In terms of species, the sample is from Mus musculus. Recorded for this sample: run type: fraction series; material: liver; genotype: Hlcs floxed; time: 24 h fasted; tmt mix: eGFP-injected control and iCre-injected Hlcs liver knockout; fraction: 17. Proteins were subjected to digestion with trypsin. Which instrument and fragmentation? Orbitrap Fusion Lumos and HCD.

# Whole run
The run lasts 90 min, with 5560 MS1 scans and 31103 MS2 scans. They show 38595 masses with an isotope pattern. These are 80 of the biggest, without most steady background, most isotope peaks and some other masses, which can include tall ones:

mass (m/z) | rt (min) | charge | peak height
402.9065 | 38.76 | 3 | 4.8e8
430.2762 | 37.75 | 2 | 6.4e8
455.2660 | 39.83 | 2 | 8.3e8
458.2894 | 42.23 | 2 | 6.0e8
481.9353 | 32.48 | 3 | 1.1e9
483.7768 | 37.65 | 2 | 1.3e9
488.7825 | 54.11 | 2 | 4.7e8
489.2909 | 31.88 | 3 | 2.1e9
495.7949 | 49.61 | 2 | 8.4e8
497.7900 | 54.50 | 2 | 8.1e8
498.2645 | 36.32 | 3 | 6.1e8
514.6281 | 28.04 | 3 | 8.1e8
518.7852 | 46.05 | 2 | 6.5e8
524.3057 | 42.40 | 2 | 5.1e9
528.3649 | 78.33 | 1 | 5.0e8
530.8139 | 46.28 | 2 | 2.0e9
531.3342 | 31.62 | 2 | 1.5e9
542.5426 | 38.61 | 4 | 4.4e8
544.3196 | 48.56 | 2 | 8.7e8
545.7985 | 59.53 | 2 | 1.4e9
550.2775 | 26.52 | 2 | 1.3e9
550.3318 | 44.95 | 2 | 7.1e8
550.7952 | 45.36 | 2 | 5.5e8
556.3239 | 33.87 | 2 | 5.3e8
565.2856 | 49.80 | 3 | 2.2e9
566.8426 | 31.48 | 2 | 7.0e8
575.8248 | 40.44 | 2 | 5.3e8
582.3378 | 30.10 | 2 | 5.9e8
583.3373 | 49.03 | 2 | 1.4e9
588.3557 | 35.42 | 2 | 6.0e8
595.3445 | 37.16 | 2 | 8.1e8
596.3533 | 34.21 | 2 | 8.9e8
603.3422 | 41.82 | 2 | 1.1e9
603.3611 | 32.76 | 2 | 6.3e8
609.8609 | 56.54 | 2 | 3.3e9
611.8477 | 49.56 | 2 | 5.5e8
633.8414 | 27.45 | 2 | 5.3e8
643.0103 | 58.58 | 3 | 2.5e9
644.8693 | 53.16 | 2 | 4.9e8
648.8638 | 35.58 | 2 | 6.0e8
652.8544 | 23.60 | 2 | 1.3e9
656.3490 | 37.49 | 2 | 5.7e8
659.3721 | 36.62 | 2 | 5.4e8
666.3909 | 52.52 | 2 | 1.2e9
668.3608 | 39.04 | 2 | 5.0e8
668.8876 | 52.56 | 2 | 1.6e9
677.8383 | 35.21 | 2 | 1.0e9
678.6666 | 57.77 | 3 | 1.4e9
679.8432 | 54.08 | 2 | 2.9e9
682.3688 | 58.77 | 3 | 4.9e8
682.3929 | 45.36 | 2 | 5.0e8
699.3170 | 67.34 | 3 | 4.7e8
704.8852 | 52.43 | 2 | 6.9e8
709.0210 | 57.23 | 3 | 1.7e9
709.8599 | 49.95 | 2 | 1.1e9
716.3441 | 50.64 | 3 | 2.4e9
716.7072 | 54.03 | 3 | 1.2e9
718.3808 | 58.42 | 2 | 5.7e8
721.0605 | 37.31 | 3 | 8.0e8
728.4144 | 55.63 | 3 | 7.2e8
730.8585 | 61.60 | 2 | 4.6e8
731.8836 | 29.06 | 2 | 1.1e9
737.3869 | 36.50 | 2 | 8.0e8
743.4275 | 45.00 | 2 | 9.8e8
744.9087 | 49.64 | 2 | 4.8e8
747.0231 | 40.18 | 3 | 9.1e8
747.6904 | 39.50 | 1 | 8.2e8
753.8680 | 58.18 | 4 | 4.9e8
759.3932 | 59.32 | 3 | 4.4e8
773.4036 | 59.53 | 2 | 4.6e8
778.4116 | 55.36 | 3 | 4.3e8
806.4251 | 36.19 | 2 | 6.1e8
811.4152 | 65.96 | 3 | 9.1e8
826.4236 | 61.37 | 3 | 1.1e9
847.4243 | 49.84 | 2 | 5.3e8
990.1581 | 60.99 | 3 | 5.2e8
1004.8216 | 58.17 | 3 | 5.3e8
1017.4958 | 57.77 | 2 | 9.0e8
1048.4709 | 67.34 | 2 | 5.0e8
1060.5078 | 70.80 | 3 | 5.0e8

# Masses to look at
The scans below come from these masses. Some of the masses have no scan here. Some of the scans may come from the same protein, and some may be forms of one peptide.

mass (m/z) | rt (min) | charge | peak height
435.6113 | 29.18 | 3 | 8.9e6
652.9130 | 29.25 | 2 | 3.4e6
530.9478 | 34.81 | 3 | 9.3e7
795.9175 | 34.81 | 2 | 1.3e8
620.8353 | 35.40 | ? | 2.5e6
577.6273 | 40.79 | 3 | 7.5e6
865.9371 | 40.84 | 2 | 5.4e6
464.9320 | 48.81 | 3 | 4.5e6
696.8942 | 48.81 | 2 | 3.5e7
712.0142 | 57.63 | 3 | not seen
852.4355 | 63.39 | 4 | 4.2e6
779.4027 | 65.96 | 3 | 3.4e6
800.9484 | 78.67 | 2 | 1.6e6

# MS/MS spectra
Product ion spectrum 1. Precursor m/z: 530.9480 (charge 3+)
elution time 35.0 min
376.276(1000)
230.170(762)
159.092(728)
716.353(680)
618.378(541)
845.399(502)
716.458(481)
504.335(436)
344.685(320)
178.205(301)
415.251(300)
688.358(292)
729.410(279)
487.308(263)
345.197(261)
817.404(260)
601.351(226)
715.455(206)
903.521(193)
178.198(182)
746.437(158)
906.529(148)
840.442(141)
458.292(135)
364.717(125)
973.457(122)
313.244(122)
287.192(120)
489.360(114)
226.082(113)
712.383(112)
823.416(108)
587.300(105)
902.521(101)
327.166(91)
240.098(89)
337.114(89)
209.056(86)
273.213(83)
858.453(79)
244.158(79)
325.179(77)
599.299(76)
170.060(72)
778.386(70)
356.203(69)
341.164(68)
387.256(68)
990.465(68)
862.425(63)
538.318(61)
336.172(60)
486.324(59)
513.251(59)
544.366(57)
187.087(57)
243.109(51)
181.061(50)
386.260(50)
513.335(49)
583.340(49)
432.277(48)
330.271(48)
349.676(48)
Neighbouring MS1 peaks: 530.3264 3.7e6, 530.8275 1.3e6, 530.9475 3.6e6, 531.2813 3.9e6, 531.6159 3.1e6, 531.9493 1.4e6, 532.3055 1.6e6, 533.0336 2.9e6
Peptide matches: {"(tmt)-GQDWEQNQK(tmt)": "very high, 99%"}
Peak identities:
  376.276 y1
  230.170 cleaved tag
  159.092 immonium W
  716.353 b4
  618.378 y3
  845.399 b5
  504.335 y2
  415.251 b2
  688.358 a4
  729.410 y4-NH3
  487.308 y2-NH3
  817.404 a5
  601.351 y3-NH3
  746.437 y4
  973.457 b6
  287.192 b1
  858.453 y5-NH3
  244.158 y2-NH3++
  387.256 a2
  486.324 y2-H2O
  513.251 b3-NH3
  243.109 internal-QN

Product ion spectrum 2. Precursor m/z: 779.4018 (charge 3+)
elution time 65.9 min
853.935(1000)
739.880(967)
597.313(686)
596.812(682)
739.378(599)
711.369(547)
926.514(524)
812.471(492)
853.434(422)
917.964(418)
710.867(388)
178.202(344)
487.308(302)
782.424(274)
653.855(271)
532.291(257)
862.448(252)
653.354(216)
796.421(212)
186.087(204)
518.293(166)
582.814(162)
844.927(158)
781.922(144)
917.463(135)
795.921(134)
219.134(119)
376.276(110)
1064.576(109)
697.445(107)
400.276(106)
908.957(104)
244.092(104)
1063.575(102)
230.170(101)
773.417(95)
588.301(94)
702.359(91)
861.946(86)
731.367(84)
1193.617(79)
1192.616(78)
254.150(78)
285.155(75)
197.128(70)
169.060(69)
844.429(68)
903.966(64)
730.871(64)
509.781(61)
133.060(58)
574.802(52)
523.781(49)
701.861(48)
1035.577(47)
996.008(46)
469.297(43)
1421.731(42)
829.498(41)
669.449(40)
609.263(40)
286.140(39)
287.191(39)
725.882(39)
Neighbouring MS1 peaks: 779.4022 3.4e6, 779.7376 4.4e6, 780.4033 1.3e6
Peptide matches: {"(tmt)-GLSPLDNHELDGLDQVGQIS": "very high, 99%"}
Peak identities:
  739.880 b12++ 13C
  597.313 b9++ 13C
  596.812 b9++
  739.378 b12++
  711.369 b11++ 13C
  926.514 b7
  812.471 b6
  853.434 b14++
  710.867 b11++
  487.308 b3
  653.855 b10++ 13C
  532.291 b8++
  653.354 b10++
  796.421 b13++ 13C
  186.087 internal-GQ
  844.927 b14-NH3++
  917.463 b15++
  795.921 b13++
  219.134 y2
  1064.576 b8 13C
  697.445 b5
  400.276 b2
  908.957 b15-NH3++
  244.092 internal-DQ
  1063.575 b8
  230.170 cleaved tag
  588.301 b9-NH3++
  702.359 b11-NH3++
  731.367 b12-NH3++ 13C
  1193.617 b9 13C
  1192.616 b9
  285.155 internal-QVG
  844.429 b14-H2O++
  730.871 b12-NH3++
  523.781 b8-NH3++
  701.861 b11-H2O++
  1035.577 a8
  469.297 b3-H2O
  669.449 a5
  286.140 internal-LDG
  287.191 b1

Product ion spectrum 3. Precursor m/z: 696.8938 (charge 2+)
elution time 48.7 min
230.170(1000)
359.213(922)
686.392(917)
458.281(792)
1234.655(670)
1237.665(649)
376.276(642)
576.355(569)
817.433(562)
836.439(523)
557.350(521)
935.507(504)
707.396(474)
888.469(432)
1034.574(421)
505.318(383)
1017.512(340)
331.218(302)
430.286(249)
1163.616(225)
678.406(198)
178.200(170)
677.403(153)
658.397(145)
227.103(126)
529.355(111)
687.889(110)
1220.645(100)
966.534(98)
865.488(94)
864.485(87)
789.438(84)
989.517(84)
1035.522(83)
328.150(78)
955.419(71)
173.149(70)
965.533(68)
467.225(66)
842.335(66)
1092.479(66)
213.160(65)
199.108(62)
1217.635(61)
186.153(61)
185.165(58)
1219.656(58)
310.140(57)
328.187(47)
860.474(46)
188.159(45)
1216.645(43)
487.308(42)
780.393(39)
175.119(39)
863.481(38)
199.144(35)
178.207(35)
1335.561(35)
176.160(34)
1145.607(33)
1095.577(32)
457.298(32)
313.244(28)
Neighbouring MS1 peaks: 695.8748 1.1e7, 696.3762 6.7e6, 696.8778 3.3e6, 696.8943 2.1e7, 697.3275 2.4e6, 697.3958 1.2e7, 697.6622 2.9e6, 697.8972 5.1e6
Peptide matches: {"(tmt)-EVVEMAEK(tmt)": "very high, 99%"}
Peak identities:
  230.170 cleaved tag
  359.213 b1
  686.392 b4
  458.281 b2
  376.276 y1
  576.355 y3
  817.433 b5
  836.439 y5
  557.350 b3
  935.507 y6
  707.396 y4
  888.469 b6
  1034.574 y7
  505.318 y2
  1017.512 b7
  331.218 a1
  430.286 a2
  658.397 a4
  529.355 a3
  687.889 precursor-H2O++
  789.438 a5
  989.517 a7
  328.187 internal-VVE
  860.474 a6
  487.308 y2-H2O
  199.144 internal-VV

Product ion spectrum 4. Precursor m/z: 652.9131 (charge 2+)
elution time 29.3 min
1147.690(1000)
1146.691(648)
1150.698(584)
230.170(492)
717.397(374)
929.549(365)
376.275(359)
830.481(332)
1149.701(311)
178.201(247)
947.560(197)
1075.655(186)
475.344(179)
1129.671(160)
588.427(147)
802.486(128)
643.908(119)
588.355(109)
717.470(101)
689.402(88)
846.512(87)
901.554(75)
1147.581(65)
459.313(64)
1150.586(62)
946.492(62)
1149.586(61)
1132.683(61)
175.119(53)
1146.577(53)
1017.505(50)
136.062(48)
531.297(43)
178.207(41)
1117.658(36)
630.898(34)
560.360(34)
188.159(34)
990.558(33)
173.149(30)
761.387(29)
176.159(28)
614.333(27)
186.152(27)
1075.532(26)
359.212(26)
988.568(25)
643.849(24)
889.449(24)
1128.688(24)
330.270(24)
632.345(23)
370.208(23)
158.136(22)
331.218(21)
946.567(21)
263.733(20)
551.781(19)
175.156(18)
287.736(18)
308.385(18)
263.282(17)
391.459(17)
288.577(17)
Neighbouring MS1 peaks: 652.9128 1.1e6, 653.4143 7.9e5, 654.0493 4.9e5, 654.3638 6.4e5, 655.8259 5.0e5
Peptide matches: {"K(tmt)TEEIVK(tmt)": "moderate, 75%", "(tmt)-KTEEIVK(tmt)": "very low, 15%"}
Peak identities (best match):
  230.170 cleaved tag
  717.397 b4
  929.549 b6
  376.275 y1
  830.481 b5
  947.560 y6
  475.344 y2
  588.427 y3
  802.486 a5
  643.908 precursor-H2O++
  588.355 b3
  717.470 y4
  689.402 a4
  846.512 y5
  901.554 a6
  459.313 b2
  560.360 a3
  330.270 a1

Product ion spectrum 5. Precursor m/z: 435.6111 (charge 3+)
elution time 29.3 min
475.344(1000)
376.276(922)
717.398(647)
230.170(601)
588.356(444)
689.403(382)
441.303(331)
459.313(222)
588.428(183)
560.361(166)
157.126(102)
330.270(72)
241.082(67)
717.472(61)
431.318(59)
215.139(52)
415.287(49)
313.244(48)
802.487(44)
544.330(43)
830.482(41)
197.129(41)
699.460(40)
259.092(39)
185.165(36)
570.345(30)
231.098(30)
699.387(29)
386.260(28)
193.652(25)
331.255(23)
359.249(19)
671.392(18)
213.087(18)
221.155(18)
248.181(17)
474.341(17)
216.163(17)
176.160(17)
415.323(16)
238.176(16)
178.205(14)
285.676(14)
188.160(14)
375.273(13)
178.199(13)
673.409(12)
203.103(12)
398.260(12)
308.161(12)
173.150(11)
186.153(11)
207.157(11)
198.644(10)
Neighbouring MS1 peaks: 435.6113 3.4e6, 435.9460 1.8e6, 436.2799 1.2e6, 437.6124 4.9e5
Peptide matches: {"K(tmt)TEEIVK(tmt)": "moderate, 80%"}
Peak identities:
  475.344 y2
  376.276 y1
  717.398 b4
  230.170 cleaved tag
  588.356 b3
  689.403 a4
  441.303 b2-H2O
  459.313 b2
  588.428 y3
  560.361 a3
  330.270 a1
  241.082 internal-EE-H2O
  717.472 y4
  431.318 a2
  802.487 a5
  830.482 b5
  699.460 y4-H2O
  259.092 internal-EE
  570.345 b3-H2O
  231.098 internal-TE
  699.387 b4-H2O
  359.249 y1-NH3
  213.087 internal-TE-H2O
  221.155 b2-H2O++
  238.176 y2++
  285.676 b3-H2O++
  203.103 internal-TE-CO

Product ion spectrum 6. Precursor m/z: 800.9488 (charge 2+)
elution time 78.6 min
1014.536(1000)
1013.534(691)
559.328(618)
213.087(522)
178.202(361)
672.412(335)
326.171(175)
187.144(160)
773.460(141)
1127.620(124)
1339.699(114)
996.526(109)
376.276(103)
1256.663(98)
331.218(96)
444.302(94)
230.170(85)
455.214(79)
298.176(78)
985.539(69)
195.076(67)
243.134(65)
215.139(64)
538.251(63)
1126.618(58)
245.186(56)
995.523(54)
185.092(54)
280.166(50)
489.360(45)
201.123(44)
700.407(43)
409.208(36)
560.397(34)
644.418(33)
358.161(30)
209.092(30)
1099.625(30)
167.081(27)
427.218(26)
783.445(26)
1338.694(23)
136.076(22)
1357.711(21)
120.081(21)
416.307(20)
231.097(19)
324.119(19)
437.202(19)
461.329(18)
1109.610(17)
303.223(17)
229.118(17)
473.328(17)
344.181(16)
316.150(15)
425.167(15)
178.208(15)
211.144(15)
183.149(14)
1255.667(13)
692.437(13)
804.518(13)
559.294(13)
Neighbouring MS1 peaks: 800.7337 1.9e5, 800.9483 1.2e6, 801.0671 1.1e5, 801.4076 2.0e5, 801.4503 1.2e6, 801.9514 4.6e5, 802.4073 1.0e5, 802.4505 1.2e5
Peptide matches: {"(tmt)-TIDIEPDIETLL": "very high, 99%"}
Peak identities:
  1013.534 b7
  559.328 b3
  672.412 b4
  326.171 internal-PDI
  331.218 b1
  444.302 b2
  230.170 cleaved tag
  455.214 internal-DIEP
  985.539 a7
  1126.618 b8
  245.186 y2
  995.523 b7-H2O
  644.418 a4
  358.161 internal-DIE
  783.445 b5-H2O
  1338.694 b10-H2O
  416.307 a2
  303.223 a1
  344.181 internal-IET
  1255.667 b9

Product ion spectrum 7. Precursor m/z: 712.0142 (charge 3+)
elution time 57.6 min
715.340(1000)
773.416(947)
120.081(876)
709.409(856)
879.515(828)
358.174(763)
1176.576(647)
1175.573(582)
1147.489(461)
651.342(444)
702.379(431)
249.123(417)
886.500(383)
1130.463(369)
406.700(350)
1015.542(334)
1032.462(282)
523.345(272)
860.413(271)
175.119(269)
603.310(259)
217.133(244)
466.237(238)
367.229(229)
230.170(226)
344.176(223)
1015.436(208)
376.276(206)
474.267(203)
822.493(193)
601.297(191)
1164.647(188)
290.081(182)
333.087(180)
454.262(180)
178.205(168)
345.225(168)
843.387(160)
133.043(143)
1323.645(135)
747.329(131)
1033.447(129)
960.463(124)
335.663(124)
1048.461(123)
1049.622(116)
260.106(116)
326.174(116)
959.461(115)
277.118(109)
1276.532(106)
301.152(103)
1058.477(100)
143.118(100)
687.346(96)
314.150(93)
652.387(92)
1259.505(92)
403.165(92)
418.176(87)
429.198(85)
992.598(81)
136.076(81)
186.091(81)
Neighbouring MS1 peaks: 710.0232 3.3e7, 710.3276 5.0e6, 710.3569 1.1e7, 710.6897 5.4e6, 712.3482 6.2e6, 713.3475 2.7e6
Peptide matches: {"(tmt)-HSM(ox)NPFC(cam)EIAVEEAVR": "very high, 99%"}
Peak identities:
  715.340 b4
  773.416 y7
  120.081 immonium F
  358.174 b4++
  1176.576 y10 13C
  1175.573 y10
  651.342 b4-CH4SO
  702.379 y6
  886.500 y8
  406.700 b5++
  1015.542 y9
  175.119 y1
  603.310 y5
  367.229 b1
  230.170 cleaved tag
  474.267 y4
  601.297 b3
  290.081 internal-C(cam)E
  454.262 b2
  345.225 y3
  133.043 immonium C(cam)
  960.463 b6 13C
  959.461 b6
  301.152 b3++
  687.346 a4
  403.165 internal-C(cam)EI
  429.198 internal-AVEE

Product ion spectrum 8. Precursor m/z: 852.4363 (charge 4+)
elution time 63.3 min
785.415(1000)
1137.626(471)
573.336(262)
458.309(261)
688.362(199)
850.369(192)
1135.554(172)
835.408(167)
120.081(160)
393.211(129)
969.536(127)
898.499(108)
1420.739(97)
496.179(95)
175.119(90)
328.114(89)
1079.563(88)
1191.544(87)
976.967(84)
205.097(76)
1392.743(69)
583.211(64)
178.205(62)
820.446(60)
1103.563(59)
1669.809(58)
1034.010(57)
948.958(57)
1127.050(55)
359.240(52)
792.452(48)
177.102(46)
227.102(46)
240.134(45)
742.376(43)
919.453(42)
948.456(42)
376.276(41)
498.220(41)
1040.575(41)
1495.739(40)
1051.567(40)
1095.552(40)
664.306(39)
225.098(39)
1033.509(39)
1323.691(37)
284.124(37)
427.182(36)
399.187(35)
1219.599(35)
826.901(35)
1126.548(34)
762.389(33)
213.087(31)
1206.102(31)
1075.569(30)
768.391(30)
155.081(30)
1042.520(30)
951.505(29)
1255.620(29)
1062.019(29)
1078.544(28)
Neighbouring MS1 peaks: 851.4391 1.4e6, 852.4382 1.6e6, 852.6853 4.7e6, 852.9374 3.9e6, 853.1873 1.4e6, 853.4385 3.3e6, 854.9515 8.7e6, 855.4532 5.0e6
Peptide matches: {"FGLGPEPPRQPPFPGLSHGDADPAALPDDVALR": "very high, 99%"}
Peak identities:
  785.415 y7
  1137.626 y11
  573.336 y5
  458.309 y4
  688.362 y6
  1135.554 b22++
  120.081 immonium F
  393.211 y7++
  969.536 y9
  898.499 y8
  1420.739 b13
  175.119 y1
  328.114 internal-PDD
  1079.563 b10
  205.097 b2
  1392.743 a13
  1034.010 b20-NH3++
  1127.050 b22-NH3++
  359.240 y3
  177.102 a2
  227.102 internal-PE
  240.134 internal-PAA
  498.220 internal-PDDVA
  1040.575 y10
  1495.739 y15
  1051.567 a10
  225.098 internal-SH
  1033.509 b20-H2O++
  1323.691 y13
  284.124 internal-GPE
  427.182 internal-PDDV
  1219.599 b24++
  1126.548 b22-H2O++
  213.087 internal-DP
  768.391 y7-NH3
  155.081 internal-GP
  1042.520 b20++
  951.505 b9

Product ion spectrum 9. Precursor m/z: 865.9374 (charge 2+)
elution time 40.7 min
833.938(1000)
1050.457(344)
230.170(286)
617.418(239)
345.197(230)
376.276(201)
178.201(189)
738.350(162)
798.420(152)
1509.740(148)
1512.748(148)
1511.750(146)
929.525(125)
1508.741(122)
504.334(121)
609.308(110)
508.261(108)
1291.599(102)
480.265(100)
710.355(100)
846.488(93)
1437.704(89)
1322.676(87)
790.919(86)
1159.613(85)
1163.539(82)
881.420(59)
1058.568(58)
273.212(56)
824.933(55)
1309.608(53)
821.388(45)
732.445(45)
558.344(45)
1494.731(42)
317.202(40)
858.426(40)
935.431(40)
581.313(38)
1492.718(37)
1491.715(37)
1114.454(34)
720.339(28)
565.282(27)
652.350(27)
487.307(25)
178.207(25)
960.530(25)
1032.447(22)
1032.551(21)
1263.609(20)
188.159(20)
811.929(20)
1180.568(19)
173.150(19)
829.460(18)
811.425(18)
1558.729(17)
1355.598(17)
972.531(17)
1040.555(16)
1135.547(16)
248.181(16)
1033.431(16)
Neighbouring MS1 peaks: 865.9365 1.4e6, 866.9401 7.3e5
Peptide matches: {"(tmt)-DYTEM(ox)NDLQK(tmt)": "very high, 99%"}
Peak identities:
  833.938 precursor-CH4SO++
  1050.457 b7-CH4SO
  230.170 cleaved tag
  617.418 y3
  345.197 b1
  376.276 y1
  738.350 b4
  929.525 y6-CH4SO
  504.334 y2
  609.308 b3
  508.261 b2
  1291.599 b9-CH4SO
  480.265 a2
  710.355 a4
  846.488 y5
  1322.676 y9-CH4SO
  1159.613 y8-CH4SO
  1163.539 b8-CH4SO
  1058.568 y7-CH4SO
  821.388 b5-CH4SO
  732.445 y4
  317.202 a1
  935.431 b6-CH4SO
  581.313 a3
  1114.454 b7
  720.339 b4-H2O
  487.307 y2-NH3
  829.460 y5-NH3
  1355.598 b9

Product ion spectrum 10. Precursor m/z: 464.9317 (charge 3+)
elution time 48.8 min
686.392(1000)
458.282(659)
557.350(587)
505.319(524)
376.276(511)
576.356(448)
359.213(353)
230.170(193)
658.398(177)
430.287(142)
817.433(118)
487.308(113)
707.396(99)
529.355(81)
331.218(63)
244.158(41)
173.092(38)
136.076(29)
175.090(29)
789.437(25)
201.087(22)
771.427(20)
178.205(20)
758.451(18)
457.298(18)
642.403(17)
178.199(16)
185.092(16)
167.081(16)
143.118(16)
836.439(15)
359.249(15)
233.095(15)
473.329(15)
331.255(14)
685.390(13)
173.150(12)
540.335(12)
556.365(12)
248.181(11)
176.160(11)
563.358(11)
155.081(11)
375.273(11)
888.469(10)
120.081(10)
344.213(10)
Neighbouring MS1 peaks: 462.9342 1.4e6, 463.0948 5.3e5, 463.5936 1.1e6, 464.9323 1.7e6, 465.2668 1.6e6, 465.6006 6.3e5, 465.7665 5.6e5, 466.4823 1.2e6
The same neutral mass as scan 3, at another charge and at about the same time. Shared peaks include that scan's b4, b5, b6, y1, y2, y3, y4 and y5.
Peptide matches: {"(tmt)-EVVEMAEK(tmt)": "very high, 99%"}
Peak identities:
  686.392 b4
  458.282 b2
  557.350 b3
  505.319 y2
  376.276 y1
  576.356 y3
  359.213 b1
  230.170 cleaved tag
  658.398 a4
  430.287 a2
  817.433 b5
  487.308 y2-H2O
  707.396 y4
  529.355 a3
  331.218 a1
  244.158 y2-H2O++
  173.092 internal-AE-CO
  789.437 a5
  201.087 internal-AE
  836.439 y5
  359.249 y1-NH3
  888.469 b6

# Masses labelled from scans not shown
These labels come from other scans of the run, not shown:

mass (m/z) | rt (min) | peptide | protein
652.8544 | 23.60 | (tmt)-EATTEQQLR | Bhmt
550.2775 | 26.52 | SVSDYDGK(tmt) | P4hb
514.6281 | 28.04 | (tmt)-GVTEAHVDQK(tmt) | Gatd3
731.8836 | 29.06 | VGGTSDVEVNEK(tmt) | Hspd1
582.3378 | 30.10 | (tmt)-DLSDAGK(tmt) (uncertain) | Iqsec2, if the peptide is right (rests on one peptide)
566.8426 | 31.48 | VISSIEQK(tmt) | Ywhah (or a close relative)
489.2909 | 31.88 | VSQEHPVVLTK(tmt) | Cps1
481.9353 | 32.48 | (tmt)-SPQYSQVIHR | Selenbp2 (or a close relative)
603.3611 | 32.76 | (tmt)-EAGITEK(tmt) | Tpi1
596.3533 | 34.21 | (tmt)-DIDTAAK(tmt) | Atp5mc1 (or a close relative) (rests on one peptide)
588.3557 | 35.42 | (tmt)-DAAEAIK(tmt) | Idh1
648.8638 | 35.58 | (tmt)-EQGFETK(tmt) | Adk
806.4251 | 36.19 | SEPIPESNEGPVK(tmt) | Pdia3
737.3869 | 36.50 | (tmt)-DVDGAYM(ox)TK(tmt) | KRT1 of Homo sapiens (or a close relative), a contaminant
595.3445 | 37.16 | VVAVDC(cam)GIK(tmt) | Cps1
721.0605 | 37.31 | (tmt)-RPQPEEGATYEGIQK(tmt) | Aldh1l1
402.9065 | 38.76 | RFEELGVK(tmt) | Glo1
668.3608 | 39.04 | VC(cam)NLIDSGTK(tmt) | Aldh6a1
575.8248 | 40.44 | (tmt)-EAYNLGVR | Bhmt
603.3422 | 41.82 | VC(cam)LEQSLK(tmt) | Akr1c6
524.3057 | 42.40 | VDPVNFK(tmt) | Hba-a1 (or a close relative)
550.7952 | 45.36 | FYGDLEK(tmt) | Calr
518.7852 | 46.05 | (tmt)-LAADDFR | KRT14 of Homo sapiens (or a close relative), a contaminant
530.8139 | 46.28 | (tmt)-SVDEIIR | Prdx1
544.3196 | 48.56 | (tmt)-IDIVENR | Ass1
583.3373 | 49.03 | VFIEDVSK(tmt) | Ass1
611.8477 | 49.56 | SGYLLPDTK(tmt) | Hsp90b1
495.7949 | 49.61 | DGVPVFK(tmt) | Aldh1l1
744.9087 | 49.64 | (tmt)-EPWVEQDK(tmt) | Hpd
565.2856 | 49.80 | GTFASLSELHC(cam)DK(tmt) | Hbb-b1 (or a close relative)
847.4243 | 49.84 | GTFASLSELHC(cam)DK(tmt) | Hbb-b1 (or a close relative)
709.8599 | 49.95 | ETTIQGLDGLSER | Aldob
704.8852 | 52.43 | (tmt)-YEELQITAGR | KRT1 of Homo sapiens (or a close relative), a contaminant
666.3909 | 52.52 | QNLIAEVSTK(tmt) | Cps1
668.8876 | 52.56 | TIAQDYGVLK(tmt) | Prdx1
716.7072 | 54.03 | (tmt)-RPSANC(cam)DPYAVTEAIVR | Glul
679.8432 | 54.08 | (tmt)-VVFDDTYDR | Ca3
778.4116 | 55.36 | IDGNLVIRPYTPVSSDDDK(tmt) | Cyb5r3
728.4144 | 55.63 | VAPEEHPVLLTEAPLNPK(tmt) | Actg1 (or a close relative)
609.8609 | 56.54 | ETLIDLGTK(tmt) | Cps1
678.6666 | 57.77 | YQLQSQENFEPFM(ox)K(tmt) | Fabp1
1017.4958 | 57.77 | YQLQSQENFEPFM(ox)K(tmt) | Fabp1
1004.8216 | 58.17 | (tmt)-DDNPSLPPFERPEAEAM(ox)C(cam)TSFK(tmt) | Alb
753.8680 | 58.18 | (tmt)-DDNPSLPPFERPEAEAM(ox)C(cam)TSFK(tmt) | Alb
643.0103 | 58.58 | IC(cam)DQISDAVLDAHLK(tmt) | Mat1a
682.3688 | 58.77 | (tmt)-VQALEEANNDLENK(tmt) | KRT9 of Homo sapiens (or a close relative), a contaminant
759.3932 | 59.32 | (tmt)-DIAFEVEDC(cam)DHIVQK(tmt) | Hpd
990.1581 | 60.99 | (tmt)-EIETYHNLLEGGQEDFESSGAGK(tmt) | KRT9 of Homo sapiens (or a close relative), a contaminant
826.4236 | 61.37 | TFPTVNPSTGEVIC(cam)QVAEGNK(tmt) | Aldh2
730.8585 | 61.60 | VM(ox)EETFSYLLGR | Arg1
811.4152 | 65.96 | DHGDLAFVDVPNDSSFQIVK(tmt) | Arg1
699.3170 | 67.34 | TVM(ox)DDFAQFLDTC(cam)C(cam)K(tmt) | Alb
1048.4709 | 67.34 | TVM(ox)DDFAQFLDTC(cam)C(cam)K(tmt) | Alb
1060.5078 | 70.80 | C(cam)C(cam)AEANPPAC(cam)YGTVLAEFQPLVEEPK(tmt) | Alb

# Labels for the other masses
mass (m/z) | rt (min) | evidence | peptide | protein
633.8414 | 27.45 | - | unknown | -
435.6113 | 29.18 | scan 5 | K(tmt)TEEIVK(tmt) (uncertain) | Nudt19, if the peptide is right
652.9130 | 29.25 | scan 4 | K(tmt)TEEIVK(tmt) (site uncertain) | Nudt19
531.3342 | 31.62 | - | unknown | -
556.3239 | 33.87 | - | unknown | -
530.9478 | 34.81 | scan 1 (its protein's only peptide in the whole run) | (tmt)-GQDWEQNQK(tmt) | Nit1 (rests on one peptide)
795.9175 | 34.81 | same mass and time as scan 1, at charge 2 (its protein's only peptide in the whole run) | (tmt)-GQDWEQNQK(tmt) | Nit1 (rests on one peptide)
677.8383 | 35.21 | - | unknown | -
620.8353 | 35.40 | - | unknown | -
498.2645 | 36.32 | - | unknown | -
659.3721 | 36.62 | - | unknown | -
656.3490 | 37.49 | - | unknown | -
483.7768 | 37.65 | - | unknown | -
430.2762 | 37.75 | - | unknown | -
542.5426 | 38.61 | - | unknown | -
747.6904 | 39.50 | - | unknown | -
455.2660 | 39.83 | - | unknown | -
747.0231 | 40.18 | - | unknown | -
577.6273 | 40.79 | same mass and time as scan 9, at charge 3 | (tmt)-DYTEM(ox)NDLQK(tmt) | Gpx1
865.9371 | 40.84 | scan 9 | (tmt)-DYTEM(ox)NDLQK(tmt) | Gpx1
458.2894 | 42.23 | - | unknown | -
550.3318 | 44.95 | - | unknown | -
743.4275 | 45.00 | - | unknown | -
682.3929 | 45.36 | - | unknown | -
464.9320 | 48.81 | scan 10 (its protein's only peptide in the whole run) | (tmt)-EVVEMAEK(tmt) | Phyh (rests on one peptide)
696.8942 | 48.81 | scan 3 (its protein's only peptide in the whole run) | (tmt)-EVVEMAEK(tmt) | Phyh (rests on one peptide)
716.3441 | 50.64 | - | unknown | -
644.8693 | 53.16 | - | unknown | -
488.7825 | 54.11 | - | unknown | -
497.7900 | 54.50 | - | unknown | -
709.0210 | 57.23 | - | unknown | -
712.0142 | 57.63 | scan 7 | (tmt)-HSM(ox)NPFC(cam)EIAVEEAVR | Etfb
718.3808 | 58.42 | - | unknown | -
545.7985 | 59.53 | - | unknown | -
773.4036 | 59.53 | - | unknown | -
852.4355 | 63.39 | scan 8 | FGLGPEPPRQPPFPGLSHGDADPAALPDDVALR | Nudt19
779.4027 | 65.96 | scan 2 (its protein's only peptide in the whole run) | (tmt)-GLSPLDNHELDGLDQVGQIS | Ppfibp2 (rests on one peptide)
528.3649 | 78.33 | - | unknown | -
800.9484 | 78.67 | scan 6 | (tmt)-TIDIEPDIETLL | Gpx1

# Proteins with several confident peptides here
- Scans 4 and 8: 2 peptides of Acyl-coenzyme A diphosphatase NUDT19 (Nudt19, P11930). These scans cover residues 74-106 and 307-313 of its 357 residues. Scan 5 may belong here too.
- Scans 6 and 9: 2 peptides of Glutathione peroxidase 1 (Gpx1, P11352). These scans cover residues 53-62 and 183-194 of its 201 residues.